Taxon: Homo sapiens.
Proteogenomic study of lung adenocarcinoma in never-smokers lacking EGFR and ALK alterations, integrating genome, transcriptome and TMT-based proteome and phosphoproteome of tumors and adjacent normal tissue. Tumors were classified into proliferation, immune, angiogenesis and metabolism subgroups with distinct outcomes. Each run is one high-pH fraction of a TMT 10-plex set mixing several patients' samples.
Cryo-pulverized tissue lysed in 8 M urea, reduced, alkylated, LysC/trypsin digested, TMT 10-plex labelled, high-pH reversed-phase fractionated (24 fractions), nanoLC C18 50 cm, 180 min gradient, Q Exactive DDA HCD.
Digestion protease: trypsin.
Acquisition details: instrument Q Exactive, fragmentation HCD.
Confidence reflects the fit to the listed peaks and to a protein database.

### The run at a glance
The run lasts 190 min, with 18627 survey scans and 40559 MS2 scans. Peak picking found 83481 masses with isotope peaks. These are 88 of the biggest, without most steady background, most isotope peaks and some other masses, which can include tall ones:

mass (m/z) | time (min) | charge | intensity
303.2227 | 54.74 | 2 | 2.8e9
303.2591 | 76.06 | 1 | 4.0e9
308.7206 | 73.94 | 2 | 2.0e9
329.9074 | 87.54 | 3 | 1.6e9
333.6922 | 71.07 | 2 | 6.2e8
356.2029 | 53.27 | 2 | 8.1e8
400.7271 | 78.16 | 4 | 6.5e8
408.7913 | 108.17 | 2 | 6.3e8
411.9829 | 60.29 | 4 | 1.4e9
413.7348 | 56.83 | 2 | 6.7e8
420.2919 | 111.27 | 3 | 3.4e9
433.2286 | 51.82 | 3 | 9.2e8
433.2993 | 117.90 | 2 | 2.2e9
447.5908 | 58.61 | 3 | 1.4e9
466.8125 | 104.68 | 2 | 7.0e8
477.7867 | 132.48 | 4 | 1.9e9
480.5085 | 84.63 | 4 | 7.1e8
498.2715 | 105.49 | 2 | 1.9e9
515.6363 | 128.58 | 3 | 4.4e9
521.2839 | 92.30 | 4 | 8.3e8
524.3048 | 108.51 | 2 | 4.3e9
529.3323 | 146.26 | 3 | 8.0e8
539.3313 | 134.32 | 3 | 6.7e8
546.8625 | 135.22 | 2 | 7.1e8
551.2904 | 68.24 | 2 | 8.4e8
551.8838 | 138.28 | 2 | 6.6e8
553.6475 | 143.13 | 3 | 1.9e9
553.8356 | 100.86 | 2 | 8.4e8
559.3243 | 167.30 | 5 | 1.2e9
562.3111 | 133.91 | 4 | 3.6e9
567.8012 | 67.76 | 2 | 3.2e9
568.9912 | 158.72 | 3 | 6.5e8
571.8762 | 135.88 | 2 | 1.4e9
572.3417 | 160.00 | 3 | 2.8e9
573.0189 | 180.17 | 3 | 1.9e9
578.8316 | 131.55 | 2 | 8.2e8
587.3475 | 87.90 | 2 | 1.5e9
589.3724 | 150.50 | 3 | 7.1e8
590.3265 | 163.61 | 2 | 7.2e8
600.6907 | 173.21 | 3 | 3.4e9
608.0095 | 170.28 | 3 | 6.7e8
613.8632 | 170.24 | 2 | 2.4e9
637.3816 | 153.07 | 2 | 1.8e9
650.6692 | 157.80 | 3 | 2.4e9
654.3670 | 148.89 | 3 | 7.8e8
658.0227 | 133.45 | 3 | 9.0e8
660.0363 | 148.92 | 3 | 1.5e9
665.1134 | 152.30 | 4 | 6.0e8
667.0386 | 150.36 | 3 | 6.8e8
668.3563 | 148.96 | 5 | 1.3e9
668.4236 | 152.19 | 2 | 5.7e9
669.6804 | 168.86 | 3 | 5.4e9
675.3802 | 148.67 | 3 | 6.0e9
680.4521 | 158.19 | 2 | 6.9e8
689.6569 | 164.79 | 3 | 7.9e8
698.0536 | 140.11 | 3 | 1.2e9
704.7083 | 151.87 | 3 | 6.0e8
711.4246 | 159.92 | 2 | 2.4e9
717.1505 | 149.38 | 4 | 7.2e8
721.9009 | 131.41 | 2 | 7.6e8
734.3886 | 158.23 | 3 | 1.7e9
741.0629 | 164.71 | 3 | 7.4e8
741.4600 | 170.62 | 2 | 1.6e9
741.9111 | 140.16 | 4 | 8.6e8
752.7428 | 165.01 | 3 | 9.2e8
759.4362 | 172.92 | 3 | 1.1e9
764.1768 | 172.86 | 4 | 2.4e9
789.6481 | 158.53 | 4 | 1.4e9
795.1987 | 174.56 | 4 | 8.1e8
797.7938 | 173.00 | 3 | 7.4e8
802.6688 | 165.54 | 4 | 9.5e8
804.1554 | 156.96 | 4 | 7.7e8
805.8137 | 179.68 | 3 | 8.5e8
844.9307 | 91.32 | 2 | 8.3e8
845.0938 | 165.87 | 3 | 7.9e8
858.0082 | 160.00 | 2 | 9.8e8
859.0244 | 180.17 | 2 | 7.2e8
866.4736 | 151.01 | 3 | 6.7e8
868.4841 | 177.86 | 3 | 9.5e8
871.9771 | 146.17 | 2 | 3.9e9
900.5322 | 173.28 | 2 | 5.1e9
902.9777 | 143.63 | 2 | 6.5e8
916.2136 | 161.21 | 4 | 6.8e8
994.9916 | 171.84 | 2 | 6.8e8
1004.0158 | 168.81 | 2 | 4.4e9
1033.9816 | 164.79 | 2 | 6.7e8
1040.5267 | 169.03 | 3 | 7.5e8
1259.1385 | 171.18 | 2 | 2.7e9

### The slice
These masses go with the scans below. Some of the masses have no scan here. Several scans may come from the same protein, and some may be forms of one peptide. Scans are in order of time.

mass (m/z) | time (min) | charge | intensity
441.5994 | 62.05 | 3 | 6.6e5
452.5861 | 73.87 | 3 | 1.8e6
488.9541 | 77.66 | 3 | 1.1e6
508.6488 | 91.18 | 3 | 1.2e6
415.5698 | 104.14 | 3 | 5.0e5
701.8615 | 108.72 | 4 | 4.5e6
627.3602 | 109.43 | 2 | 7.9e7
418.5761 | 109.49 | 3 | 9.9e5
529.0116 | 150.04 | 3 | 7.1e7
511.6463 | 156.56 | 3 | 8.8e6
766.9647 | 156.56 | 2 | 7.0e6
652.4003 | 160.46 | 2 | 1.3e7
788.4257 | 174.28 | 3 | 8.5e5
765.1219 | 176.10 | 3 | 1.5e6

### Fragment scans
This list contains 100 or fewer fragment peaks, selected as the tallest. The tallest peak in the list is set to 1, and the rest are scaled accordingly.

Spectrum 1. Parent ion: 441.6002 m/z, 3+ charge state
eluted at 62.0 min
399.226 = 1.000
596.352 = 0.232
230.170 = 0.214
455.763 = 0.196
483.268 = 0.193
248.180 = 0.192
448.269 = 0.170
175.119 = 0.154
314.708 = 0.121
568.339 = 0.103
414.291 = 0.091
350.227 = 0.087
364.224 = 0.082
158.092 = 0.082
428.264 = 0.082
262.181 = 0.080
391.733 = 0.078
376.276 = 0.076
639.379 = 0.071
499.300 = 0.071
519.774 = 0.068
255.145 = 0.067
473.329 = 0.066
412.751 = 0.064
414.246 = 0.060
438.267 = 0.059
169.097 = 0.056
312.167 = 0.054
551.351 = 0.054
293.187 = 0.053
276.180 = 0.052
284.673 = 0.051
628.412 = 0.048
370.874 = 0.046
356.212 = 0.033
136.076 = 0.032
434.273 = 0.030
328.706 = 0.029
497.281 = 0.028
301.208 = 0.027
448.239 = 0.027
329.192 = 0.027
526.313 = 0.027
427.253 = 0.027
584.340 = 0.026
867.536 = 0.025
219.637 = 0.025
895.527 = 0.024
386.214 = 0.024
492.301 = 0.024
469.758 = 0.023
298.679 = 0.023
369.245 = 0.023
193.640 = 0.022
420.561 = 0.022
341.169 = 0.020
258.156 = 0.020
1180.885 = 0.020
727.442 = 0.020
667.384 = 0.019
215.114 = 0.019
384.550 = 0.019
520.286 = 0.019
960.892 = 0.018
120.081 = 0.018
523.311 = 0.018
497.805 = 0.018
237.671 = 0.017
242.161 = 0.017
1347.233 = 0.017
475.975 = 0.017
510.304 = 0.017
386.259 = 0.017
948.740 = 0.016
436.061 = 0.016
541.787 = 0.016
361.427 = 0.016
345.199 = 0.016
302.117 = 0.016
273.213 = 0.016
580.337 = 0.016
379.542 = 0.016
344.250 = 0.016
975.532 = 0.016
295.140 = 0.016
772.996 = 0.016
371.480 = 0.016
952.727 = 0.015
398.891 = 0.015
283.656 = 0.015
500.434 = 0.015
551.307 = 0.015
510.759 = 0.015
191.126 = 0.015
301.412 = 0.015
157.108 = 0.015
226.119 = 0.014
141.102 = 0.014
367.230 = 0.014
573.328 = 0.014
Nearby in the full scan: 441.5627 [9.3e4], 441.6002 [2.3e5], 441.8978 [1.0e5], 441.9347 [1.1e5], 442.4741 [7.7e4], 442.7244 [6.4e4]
What each peak is: y1 at 175.119 | y3 at 329.192 | y4 at 428.264 | y5 at 499.300 | y6 at 596.352 | y6++ at 298.679 | y7 at 667.384 | b1++ at 193.640 | b3++ at 293.187 | b4++ at 328.706 | b5 at 727.442 | b5++ at 364.224 | b6++ at 412.751 | b7 at 895.527 | b7++ at 448.269 | b8++ at 497.805 | b9++ at 526.313 | y1-H2O at 157.108 | y1-NH3 at 158.092 | y2-NH3 at 255.145 | y3-NH3 at 312.167 | b3-NH3 at 568.339 | b3-NH3++ at 284.673 | b4-NH3 at 639.379 | a7 at 867.536 | intact tag at 230.170
First choice: (+229.16)-RAQAAPAVGPR (confident)
From: Non-structural maintenance of chromosomes element 3 homolog (NSMCE3, Q96MG7)

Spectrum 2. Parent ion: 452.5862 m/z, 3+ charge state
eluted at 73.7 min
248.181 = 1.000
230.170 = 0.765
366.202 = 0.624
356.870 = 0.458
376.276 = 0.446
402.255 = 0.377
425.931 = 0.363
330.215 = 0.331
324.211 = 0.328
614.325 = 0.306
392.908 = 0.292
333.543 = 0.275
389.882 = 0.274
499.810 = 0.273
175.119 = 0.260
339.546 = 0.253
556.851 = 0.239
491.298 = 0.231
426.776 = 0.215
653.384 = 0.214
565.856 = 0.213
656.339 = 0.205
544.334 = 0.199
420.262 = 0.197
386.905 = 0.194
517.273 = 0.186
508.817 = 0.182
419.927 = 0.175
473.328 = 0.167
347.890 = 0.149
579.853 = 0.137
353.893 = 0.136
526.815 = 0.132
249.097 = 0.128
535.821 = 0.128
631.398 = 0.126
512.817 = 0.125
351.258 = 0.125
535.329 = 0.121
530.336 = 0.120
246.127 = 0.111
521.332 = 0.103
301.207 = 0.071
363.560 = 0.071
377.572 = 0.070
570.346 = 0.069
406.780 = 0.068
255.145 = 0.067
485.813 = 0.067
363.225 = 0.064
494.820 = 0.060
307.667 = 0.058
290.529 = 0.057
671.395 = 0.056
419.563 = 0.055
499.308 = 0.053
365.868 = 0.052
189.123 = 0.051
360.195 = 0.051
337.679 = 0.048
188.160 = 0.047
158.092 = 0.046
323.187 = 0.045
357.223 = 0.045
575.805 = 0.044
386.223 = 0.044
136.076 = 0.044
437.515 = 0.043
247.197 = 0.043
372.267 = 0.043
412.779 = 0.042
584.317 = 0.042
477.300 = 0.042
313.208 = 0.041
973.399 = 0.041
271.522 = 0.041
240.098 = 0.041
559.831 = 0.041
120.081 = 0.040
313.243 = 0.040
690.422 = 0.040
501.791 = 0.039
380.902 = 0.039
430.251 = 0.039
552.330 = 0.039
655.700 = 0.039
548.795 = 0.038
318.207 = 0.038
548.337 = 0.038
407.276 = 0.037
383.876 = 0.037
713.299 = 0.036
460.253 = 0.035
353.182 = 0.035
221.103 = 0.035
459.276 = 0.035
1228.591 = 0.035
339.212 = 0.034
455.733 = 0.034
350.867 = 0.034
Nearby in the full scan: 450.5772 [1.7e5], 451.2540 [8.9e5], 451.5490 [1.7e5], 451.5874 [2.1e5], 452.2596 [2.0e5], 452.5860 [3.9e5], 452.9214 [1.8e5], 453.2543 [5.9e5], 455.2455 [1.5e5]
What each peak is: y1 at 175.119 | y4 at 460.253 | y5 at 517.273 | y6 at 614.325 | y6++ at 307.667 | b1 at 301.207 | b2 at 402.255 | b3 at 499.308 | b4 at 570.346 | b5 at 671.395 | y1-NH3 at 158.092 | y2-NH3 at 255.145 | b4-H2O at 552.330 | b5-H2O at 653.384 | intact tag at 230.170
First choice: (+229.16)-ATPATAPGTSPR (probable)
From: Arf-GAP with GTPase, ANK repeat and PH domain-containing protein 3 (AGAP3, Q96P47)

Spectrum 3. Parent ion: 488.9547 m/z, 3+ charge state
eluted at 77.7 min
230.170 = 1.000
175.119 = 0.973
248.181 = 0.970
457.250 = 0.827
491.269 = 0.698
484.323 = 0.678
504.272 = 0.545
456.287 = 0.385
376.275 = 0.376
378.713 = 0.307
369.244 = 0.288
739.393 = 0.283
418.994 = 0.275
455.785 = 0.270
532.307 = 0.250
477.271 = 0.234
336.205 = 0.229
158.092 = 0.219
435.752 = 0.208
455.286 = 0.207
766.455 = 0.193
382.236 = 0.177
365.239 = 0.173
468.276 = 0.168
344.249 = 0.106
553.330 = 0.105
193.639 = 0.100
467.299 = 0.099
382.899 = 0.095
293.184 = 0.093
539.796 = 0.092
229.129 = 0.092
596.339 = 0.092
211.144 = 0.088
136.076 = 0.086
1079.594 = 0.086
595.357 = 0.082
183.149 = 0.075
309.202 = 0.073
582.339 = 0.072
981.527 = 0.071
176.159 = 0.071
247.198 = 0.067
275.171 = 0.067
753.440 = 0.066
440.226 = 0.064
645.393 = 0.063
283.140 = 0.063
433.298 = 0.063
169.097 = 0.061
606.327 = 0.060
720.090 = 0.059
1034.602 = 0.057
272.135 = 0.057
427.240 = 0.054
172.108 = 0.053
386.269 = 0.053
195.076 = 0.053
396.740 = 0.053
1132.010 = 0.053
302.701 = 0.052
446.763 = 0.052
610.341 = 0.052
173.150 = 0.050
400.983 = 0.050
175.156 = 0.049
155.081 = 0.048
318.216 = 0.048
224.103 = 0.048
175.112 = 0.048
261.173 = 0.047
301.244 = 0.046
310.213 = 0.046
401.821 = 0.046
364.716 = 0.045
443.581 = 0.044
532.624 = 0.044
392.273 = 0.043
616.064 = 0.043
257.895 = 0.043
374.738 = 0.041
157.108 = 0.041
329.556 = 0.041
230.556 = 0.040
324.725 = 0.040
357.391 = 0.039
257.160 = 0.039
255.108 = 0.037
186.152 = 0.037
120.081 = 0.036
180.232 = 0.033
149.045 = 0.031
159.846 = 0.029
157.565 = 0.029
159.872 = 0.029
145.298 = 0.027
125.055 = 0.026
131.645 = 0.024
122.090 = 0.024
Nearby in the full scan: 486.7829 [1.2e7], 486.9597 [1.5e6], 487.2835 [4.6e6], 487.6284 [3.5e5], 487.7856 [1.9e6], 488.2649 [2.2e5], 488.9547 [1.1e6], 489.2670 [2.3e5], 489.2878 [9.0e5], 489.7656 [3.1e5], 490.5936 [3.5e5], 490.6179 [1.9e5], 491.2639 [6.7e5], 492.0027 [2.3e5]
What each peak is: y1 at 175.119 | y4 at 484.323 | y7 at 766.455 | b1 at 386.269 | b1++ at 193.639 | b5++ at 378.713 | b6++ at 427.240 | b7 at 981.527 | b7++ at 491.269 | b8++ at 539.796 | b9++ at 596.339 | y1-H2O at 157.108 | y1-NH3 at 158.092 | y2-NH3 at 257.160 | y4-NH3 at 467.299 | y5-NH3 at 595.357 | b3-NH3 at 553.330 | b5-NH3 at 739.393 | int(GPQ) at 283.140 | int(PLV) at 310.213 | intact tag at 230.170
First choice: (+229.16)-RPSEGPQPLVR (confident)
From: Calmodulin-regulated spectrin-associated protein 1 (CAMSAP1, Q5T5Y3)

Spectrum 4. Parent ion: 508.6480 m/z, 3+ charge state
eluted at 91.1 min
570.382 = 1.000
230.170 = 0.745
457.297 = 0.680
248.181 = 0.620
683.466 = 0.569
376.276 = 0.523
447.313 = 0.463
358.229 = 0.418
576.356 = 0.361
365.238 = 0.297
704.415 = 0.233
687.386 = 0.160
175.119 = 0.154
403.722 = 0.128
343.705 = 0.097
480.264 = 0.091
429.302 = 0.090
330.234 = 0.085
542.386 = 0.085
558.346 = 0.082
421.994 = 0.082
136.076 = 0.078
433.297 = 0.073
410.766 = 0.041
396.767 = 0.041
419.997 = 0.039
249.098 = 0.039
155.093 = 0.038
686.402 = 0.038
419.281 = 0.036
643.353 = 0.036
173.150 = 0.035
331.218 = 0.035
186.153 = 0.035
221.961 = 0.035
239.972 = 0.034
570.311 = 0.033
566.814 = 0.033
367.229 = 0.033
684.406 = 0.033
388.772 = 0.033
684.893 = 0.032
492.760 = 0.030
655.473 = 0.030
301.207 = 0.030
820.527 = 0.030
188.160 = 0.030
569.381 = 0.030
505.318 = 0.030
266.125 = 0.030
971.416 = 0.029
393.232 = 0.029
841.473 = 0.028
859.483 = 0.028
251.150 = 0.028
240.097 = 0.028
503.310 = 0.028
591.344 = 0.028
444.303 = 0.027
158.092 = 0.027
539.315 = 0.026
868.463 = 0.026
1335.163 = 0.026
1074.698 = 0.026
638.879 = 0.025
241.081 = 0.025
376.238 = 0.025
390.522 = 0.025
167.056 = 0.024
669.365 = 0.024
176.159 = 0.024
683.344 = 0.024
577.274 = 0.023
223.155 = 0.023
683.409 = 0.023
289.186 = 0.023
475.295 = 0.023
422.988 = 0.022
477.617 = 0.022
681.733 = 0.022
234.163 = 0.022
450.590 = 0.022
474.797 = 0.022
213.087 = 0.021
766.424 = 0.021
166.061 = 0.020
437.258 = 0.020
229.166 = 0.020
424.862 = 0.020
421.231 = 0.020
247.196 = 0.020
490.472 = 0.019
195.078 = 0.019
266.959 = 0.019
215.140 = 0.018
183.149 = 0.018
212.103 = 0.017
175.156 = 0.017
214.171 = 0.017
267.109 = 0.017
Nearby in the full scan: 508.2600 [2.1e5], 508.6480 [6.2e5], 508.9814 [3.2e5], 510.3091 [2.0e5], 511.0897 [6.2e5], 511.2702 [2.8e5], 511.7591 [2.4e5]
What each peak is: y1 at 376.276 | y2 at 447.313 | y3 at 576.356 | y4 at 704.415 | y5 at 841.473 | b1 at 358.229 | b2 at 457.297 | b3 at 570.382 | b4 at 683.466 | b5 at 820.527 | b5++ at 410.766 | b6++ at 474.797 | b7++ at 539.315 | y3-H2O at 558.346 | y4-H2O at 686.402 | y4-NH3 at 687.386 | a1 at 330.234 | a2 at 429.302 | a3 at 542.386 | a4 at 655.473 | int(LH-CO) at 223.155 | int(LH) at 251.150 | int(HQ) at 266.125 | intact tag at 230.170 | b6++ M+1 at 475.295
First choice: (+229.16)-QVLLHQQ(+0.98)AK(+229.16) (confident)
From: Lactotransferrin (LTF, P02788)

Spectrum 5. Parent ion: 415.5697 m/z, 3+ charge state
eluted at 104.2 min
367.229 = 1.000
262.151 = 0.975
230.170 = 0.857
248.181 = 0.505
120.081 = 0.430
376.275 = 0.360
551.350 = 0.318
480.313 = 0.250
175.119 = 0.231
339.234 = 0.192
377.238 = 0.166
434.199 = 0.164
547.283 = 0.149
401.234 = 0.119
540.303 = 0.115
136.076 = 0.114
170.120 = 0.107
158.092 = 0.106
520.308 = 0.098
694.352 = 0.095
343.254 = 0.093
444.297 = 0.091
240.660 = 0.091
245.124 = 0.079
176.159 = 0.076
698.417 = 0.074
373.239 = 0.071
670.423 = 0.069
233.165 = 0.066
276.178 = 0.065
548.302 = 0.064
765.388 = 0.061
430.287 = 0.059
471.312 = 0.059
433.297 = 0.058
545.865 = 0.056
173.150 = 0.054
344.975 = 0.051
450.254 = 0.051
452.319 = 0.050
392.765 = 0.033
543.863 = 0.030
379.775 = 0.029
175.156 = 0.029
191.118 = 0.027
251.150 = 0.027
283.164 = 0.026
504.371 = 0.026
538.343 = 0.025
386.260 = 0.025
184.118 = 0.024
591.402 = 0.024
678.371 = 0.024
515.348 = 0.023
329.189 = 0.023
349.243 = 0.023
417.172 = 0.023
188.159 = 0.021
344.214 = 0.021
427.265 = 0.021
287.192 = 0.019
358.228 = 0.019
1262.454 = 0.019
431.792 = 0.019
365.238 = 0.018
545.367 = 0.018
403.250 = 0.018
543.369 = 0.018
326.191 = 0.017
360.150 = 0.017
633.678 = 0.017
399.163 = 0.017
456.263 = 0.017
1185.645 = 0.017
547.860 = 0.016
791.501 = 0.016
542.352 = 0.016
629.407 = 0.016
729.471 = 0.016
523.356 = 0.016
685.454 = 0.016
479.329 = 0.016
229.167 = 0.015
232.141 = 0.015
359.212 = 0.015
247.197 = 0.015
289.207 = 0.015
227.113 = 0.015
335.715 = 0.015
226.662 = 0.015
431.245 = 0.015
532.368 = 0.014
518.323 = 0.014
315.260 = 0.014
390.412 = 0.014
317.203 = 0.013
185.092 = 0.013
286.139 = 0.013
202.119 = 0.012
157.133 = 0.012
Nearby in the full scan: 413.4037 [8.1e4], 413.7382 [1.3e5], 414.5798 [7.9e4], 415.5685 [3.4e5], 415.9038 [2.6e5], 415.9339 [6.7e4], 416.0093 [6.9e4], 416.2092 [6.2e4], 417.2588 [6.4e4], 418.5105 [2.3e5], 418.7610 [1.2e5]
What each peak is: y1 at 175.119 | y2 at 262.151 | y4 at 434.199 | y5 at 547.283 | y6 at 694.352 | y7 at 765.388 | b1 at 367.229 | b1++ at 184.118 | b2 at 480.313 | b2++ at 240.660 | b3 at 551.350 | b3++ at 276.178 | b4 at 698.417 | y1-NH3 at 158.092 | y2-NH3 at 245.124 | y3-NH3 at 360.150 | y4-NH3 at 417.172 | a1 at 339.234 | a2 at 452.319 | a3 at 523.356 | a4 at 670.423 | int(IGD) at 286.139 | imm(F) at 120.081 | intact tag at 230.170
First choice: (+229.16)-HIAFIGDSR (confident)
From: N-acetylneuraminate (7)9-O-acetyltransferase (CASD1, Q96PB1)

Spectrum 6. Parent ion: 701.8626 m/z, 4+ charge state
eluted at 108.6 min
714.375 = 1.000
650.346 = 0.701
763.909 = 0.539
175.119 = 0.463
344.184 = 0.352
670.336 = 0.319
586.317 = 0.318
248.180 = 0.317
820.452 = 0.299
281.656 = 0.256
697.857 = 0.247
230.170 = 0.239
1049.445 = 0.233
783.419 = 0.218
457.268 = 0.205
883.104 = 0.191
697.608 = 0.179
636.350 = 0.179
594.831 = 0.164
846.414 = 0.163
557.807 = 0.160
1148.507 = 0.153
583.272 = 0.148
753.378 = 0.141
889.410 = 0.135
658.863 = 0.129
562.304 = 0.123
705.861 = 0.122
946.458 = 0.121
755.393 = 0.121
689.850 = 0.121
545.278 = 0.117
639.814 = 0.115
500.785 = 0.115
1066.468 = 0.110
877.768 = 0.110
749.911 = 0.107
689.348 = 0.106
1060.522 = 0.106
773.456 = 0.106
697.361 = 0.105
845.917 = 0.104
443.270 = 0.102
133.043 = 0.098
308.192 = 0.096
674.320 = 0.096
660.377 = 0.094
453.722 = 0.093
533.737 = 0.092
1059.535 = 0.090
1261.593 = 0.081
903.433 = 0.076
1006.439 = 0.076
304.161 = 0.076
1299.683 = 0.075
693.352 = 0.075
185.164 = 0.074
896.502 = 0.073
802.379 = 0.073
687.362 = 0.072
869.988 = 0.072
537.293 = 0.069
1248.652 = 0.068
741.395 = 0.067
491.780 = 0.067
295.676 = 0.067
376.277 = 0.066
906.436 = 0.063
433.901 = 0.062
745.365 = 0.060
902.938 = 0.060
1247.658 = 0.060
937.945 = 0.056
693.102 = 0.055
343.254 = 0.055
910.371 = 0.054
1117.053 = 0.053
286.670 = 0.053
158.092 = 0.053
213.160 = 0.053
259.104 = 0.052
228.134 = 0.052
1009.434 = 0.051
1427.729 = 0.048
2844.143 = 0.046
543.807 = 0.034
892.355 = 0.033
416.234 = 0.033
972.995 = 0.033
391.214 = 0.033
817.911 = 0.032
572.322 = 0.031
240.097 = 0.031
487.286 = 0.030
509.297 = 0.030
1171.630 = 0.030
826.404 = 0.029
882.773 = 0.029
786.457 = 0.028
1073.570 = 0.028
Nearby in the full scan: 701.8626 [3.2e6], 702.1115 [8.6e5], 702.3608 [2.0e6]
What each peak is: y1 at 175.119 | y5 at 562.304 | y5++ at 281.656 | y8 at 906.436 | y8++ at 453.722 | y9 at 1066.468 | y9++ at 533.737 | y10++ at 583.272 | y11++ at 639.814 | y12++ at 689.348 | y13++ at 753.378 | y14+++ at 545.278 | y15++ at 845.917 | y16++ at 902.938 | y17++ at 946.458 | y19++ at 1059.535 | y20++ at 1117.053 | b2 at 416.234 | b3++ at 286.670 | b4 at 687.362 | b4++ at 344.184 | b6++ at 457.268 | b7++ at 500.785 | b8++ at 557.807 | b9 at 1171.630 | b9++ at 586.317 | b10 at 1299.683 | b10++ at 650.346 | b11++ at 714.375 | b12++ at 763.909 | b13++ at 820.452 | b14++ at 869.988 | y1-NH3 at 158.092 | y6-NH3 at 674.320 | y7-NH3 at 802.379 | y8-NH3 at 889.410 | y9-NH3 at 1049.445 | y10-NH3 at 1148.507 | y11-NH3 at 1261.593 | y17-NH3++ at 937.945 | b4-NH3 at 670.336 | b5-NH3 at 783.419 | b6-NH3 at 896.502 | b7-H2O++ at 491.780 | b11-NH3++ at 705.861 | b12-NH3++ at 755.393 | prec-H2O++++ at 697.361 | prec-NH3++++ at 697.608 | int(VL-CO) at 185.164 | int(VL) at 213.160 | int(QV) at 228.134 | int(SNG) at 259.104 | imm(C(cam)) at 133.043 | intact tag at 230.170 | y12++ M+1 at 689.850 | prec-NH3++++ M+1 at 697.857 | y15++ M+1 at 846.414 | y16++ M+1 at 903.433
First choice: (+229.16)-GERDILSNGQQVLVC(+57.02)SQEGSSRR (confident)
From: ATP-dependent (S)-NAD(P)H-hydrate dehydratase (NAXD, Q8IW45)

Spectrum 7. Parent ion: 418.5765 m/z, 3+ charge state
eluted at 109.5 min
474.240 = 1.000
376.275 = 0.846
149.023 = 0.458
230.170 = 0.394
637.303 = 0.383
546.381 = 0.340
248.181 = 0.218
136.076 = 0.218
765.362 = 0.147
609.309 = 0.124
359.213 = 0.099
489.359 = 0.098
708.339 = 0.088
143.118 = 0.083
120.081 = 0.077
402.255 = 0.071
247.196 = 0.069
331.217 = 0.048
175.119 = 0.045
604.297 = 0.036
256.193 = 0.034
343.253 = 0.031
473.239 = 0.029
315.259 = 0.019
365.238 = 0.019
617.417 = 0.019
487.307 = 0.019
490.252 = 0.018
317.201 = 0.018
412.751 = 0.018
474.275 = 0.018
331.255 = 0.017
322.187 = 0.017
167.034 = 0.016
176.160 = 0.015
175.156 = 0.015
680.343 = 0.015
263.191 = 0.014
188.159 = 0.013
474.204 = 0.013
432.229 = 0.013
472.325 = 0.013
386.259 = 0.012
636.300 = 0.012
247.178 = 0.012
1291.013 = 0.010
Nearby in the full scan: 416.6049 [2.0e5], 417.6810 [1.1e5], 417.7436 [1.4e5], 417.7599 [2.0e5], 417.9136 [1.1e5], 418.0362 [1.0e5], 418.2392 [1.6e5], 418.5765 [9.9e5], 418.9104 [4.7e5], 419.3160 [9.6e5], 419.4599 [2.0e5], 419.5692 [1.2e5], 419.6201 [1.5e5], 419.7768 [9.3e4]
What each peak is: y1 at 376.275 | y2 at 489.359 | y3 at 546.381 | y4 at 617.417 | b1 at 359.213 | b2 at 474.240 | b3 at 637.303 | b4 at 708.339 | b5 at 765.362 | a1 at 331.217 | a3 at 609.309 | a4 at 680.343 | imm(Y) at 136.076 | intact tag at 230.170
First choice: (+229.16)-EDYAGLK(+229.16) (confident)
From: Glutathione S-transferase omega-1 (GSTO1, P78417)

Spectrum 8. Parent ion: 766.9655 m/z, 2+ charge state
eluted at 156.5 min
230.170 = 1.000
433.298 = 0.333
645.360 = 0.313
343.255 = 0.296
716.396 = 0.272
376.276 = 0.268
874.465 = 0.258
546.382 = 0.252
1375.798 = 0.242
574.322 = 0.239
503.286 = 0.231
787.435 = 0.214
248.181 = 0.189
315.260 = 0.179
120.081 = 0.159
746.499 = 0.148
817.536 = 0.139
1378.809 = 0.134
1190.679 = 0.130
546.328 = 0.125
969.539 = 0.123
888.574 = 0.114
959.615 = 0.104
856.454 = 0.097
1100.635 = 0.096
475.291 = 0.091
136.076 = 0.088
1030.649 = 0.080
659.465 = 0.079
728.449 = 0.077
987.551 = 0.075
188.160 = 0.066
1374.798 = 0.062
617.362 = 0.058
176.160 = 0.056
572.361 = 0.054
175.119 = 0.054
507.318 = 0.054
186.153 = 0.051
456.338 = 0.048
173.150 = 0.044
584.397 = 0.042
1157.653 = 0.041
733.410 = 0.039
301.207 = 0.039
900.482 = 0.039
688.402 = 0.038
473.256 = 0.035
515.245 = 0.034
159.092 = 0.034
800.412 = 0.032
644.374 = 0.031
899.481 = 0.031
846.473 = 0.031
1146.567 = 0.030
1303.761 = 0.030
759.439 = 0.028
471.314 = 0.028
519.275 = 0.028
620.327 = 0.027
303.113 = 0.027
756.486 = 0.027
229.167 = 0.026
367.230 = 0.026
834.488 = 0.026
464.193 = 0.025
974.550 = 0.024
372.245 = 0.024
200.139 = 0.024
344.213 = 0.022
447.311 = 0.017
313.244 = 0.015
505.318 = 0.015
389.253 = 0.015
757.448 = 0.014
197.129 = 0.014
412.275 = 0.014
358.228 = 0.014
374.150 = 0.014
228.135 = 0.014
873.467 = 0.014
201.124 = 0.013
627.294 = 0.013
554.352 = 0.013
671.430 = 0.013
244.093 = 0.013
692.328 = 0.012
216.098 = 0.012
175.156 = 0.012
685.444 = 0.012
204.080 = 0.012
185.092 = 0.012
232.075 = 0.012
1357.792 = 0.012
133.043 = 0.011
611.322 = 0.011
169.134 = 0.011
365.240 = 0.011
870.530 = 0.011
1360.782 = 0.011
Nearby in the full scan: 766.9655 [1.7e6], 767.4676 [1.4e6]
What each peak is: y1 at 376.276 | y2 at 433.298 | y3 at 546.382 | y4 at 659.465 | y5 at 746.499 | y6 at 817.536 | y7 at 888.574 | y8 at 959.615 | y9 at 1030.649 | y10 at 1190.679 | b1 at 343.255 | b2 at 503.286 | b3 at 574.322 | b4 at 645.360 | b5 at 716.396 | b6 at 787.435 | b7 at 874.465 | b8 at 987.551 | b9 at 1100.635 | b10 at 1157.653 | y5-NH3++ at 365.240 | y9-NH3++ at 507.318 | b7-H2O at 856.454 | b8-H2O at 969.539 | a1 at 315.260 | a2 at 475.291 | a3 at 546.328 | a4 at 617.362 | a5 at 688.402 | a6 at 759.439 | a7 at 846.473 | int(SI) at 201.124 | int(C(+57.02)A-CO) at 204.080 | int(C(+57.02)A) at 232.075 | int(C(+57.02)AA) at 303.113 | int(C(+57.02)AAA) at 374.150 | imm(C(cam)) at 133.043 | intact tag at 230.170
First choice: (+229.16)-LC(+57.02)AAAASILGK(+229.16) (confident)
From: D-dopachrome decarboxylase (DDT, P30046) (or a close relative)

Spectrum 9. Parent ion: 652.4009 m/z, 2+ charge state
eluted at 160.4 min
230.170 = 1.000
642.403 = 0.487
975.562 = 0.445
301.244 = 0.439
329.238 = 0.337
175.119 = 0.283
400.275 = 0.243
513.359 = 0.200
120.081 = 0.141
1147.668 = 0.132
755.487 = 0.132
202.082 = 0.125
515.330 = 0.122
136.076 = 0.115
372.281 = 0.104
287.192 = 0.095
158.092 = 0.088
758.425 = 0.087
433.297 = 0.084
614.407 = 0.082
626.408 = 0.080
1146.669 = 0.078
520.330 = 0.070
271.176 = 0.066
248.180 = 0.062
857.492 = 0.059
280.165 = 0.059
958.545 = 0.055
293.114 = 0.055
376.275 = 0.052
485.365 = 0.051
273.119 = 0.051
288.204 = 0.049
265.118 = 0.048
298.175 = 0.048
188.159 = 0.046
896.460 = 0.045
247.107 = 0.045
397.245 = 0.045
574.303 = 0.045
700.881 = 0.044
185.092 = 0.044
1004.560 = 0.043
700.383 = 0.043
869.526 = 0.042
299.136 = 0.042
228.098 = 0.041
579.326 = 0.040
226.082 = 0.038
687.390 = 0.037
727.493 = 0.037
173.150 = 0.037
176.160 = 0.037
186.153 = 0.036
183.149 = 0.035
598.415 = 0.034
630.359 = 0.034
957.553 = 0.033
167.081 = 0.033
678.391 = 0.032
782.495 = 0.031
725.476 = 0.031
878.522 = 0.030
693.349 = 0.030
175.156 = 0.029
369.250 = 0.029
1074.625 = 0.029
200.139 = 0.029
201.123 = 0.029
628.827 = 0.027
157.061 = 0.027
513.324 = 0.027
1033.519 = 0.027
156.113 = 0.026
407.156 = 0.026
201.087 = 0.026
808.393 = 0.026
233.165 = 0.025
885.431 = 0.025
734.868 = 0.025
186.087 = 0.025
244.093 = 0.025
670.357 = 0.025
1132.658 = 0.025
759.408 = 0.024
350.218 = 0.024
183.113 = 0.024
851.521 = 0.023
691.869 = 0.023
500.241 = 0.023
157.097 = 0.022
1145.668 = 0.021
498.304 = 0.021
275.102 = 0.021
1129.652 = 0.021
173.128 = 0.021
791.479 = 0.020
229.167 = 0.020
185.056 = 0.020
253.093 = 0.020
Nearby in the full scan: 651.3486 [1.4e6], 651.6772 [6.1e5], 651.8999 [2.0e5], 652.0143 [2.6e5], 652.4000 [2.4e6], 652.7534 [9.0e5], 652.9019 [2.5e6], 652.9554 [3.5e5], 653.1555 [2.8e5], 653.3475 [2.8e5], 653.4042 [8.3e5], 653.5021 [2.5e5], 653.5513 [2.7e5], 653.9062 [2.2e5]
What each peak is: y1 at 175.119 | y2 at 288.204 | y5 at 579.326 | y6 at 678.391 | y7 at 791.479 | y9 at 975.562 | b1 at 329.238 | b3 at 513.324 | b4 at 626.408 | b5 at 725.476 | b6 at 782.495 | b7 at 869.526 | y1-NH3 at 158.092 | y2-NH3 at 271.176 | y9-H2O at 957.553 | y9-NH3 at 958.545 | b7-H2O at 851.521 | a1 at 301.244 | a4 at 598.415 | int(PSL-H2O) at 280.165 | int(PSL) at 298.175 | int(PSLV) at 397.245 | imm(F) at 120.081 | intact tag at 230.170
First choice: (+229.16)-VPSLVGSFIR (confident)
From: Glutathione S-transferase omega-1 (GSTO1, P78417)

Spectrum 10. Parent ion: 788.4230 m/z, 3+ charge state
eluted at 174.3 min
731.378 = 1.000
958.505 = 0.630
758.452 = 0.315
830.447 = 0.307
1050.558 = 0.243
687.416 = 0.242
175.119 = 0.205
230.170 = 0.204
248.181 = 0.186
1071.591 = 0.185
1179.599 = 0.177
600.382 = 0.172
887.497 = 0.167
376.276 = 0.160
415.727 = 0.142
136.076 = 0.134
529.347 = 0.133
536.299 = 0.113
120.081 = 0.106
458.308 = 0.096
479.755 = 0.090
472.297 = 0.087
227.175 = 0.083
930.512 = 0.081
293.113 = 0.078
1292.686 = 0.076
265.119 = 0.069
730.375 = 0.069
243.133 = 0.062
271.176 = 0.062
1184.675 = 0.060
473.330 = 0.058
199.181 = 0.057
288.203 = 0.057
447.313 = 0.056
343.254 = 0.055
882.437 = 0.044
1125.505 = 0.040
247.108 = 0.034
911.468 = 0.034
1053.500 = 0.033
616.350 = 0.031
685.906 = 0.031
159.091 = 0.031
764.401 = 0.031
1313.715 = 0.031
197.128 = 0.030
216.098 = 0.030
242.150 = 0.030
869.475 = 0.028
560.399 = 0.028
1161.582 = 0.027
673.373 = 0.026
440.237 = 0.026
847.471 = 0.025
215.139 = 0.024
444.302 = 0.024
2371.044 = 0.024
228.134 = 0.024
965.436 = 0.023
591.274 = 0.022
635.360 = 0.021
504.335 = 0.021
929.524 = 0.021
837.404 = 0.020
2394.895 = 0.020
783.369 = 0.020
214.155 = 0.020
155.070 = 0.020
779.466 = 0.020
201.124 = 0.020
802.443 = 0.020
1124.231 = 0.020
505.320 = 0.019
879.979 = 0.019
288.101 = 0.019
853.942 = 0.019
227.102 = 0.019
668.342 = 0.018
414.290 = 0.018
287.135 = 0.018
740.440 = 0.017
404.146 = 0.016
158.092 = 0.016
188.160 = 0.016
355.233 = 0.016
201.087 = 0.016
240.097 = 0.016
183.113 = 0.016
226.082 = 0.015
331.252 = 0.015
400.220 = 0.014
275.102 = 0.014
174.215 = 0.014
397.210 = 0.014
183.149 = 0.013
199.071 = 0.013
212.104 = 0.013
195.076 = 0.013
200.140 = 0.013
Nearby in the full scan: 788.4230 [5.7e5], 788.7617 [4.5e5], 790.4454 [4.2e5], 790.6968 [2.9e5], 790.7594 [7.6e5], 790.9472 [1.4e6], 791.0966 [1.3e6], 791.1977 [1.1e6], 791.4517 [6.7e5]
What each peak is: y1 at 175.119 | y2 at 288.203 | y4 at 458.308 | y5 at 529.347 | y6 at 600.382 | y7 at 687.416 | y8 at 758.452 | y9 at 887.497 | y10 at 1050.558 | y11 at 1179.599 | y12 at 1292.686 | b1 at 343.254 | b2 at 472.297 | b4 at 616.350 | b5 at 731.378 | b6 at 830.447 | b7 at 958.505 | b8 at 1071.591 | b9 at 1184.675 | b10 at 1313.715 | y1-NH3 at 158.092 | y2-NH3 at 271.176 | y8-H2O at 740.440 | y11-H2O at 1161.582 | a2 at 444.302 | a7 at 930.512 | int(LL-CO) at 199.181 | int(VQ-CO) at 200.140 | int(EA) at 201.087 | int(QL-CO) at 214.155 | int(LE-CO) at 215.139 | int(LL) at 227.175 | int(VQ) at 228.134 | int(QL) at 242.150 | int(LE) at 243.133 | int(EY-CO) at 265.119 | int(EY-H2O) at 275.102 | int(SAAG) at 287.135 | int(EY) at 293.113 | int(QLL) at 355.233 | imm(Y) at 136.076 | intact tag at 230.170
First choice: (+229.16)-LEGSDVQLLEYEASAAGLIR (confident)
From: Dipeptidyl peptidase 3 (DPP3, Q9NY33)

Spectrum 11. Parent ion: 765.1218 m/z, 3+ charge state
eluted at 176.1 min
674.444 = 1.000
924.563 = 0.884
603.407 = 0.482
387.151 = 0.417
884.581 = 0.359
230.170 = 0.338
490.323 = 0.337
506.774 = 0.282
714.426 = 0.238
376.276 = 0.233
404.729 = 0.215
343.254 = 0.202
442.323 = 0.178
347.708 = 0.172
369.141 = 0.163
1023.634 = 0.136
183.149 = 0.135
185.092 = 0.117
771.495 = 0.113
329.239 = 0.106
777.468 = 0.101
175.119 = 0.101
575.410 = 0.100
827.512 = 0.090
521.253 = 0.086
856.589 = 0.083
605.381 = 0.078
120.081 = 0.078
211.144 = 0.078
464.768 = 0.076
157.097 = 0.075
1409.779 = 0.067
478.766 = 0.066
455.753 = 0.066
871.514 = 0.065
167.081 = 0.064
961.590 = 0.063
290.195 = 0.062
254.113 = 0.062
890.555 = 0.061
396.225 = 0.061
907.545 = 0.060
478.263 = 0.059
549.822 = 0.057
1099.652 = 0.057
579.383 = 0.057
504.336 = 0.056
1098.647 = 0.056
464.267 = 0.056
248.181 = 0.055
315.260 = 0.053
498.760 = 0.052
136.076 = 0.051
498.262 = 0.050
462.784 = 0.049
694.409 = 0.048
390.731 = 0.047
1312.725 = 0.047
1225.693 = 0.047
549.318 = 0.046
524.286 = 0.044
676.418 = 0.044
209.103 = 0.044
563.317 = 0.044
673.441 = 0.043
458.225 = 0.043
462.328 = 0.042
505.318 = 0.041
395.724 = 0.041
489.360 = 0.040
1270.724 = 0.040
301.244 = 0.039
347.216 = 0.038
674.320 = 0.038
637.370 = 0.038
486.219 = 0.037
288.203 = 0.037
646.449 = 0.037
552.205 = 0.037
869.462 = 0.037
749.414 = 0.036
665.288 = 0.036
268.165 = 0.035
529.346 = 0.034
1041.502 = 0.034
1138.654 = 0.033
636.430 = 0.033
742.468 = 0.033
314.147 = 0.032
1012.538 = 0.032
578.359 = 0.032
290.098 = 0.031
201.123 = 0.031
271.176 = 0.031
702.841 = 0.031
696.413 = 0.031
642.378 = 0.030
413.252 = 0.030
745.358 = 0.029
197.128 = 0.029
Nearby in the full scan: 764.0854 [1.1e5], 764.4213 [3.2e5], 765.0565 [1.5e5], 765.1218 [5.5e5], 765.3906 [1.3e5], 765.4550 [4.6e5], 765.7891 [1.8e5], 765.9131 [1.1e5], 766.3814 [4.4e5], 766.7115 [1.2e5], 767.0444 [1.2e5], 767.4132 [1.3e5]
What each peak is: y1 at 175.119 | y2 at 288.203 | y4 at 529.346 | y6 at 714.426 | y7 at 827.512 | y8 at 924.563 | y8++ at 462.784 | y9 at 1023.634 | y10 at 1138.654 | y11 at 1225.693 | y12 at 1312.725 | y13 at 1409.779 | b1 at 343.254 | b2 at 490.323 | b3 at 603.407 | b4 at 674.444 | b5 at 771.495 | b6 at 884.581 | b10 at 1270.724 | y2-NH3 at 271.176 | y8-NH3 at 907.545 | a1 at 315.260 | a2 at 462.328 | a3 at 575.410 | a4 at 646.449 | a6 at 856.589 | int(PS-CO) at 157.097 | int(PS-H2O) at 167.081 | int(PL-CO) at 183.149 | int(PS) at 185.092 | int(VP) at 197.128 | int(PL) at 211.144 | int(PLG) at 268.165 | int(SSD) at 290.098 | int(GQQ) at 314.147 | int(PSSD) at 387.151 | int(PLGQ) at 396.225 | int(PSSDV) at 486.219 | int(PLGQQ) at 524.286 | int(PLGQQL) at 637.370 | imm(F) at 120.081 | intact tag at 230.170
First choice: (+229.16)-LFLAPLPSSDVPLGQQLLR (confident)
From: Arf-GAP with GTPase, ANK repeat and PH domain-containing protein 3 (AGAP3, Q96P47)
Another precursor seems to contribute: (+229.16)-VIHDNFGIVEGLMTTVHAITATQK(+229.16), 4+, precursor 764.18. Ions: y1 at 376.276 | b2 at 442.323 | y2 at 504.336 | b3 at 579.383 | y3 at 605.381 | y4 at 676.418 | b4 at 694.409 | y5 at 777.468 | y6 at 890.555 | y7 at 961.590 | b7 at 1012.538 | y8 at 1098.647

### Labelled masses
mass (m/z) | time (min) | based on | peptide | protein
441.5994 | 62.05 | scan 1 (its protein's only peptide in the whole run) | (+229.16)-RAQAAPAVGPR | NSMCE3 (rests on one peptide)
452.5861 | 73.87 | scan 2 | (+229.16)-ATPATAPGTSPR | AGAP3
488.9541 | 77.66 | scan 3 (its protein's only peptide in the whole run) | (+229.16)-RPSEGPQPLVR | CAMSAP1 (rests on one peptide)
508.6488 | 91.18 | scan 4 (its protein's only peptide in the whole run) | (+229.16)-QVLLHQQ(+0.98)AK(+229.16) | LTF (rests on one peptide)
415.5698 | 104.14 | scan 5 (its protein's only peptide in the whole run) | (+229.16)-HIAFIGDSR | CASD1 (rests on one peptide)
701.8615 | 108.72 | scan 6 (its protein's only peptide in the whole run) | (+229.16)-GERDILSNGQQVLVC(+57.02)SQEGSSRR | NAXD (rests on one peptide)
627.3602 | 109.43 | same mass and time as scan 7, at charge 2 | (+229.16)-EDYAGLK(+229.16) | GSTO1
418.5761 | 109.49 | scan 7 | (+229.16)-EDYAGLK(+229.16) | GSTO1
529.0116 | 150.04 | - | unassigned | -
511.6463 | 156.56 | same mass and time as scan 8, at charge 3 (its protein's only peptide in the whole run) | (+229.16)-LC(+57.02)AAAASILGK(+229.16) | DDT (or a close relative) (rests on one peptide)
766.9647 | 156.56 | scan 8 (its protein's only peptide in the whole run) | (+229.16)-LC(+57.02)AAAASILGK(+229.16) | DDT (or a close relative) (rests on one peptide)
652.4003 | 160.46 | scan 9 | (+229.16)-VPSLVGSFIR | GSTO1
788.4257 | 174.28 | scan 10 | (+229.16)-LEGSDVQLLEYEASAAGLIR | DPP3
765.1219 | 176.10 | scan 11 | (+229.16)-LFLAPLPSSDVPLGQQLLR | AGAP3

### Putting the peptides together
- Scans 2 and 11: 2 peptides of Arf-GAP with GTPase, ANK repeat and PH domain-containing protein 3 (AGAP3, Q96P47). These scans cover residues 434-445 and 737-755 of its 875 residues.
- Scans 7 and 9: 2 peptides of Glutathione S-transferase omega-1 (GSTO1, P78417). These scans cover residues 123-132 and 137-143 of its 241 residues.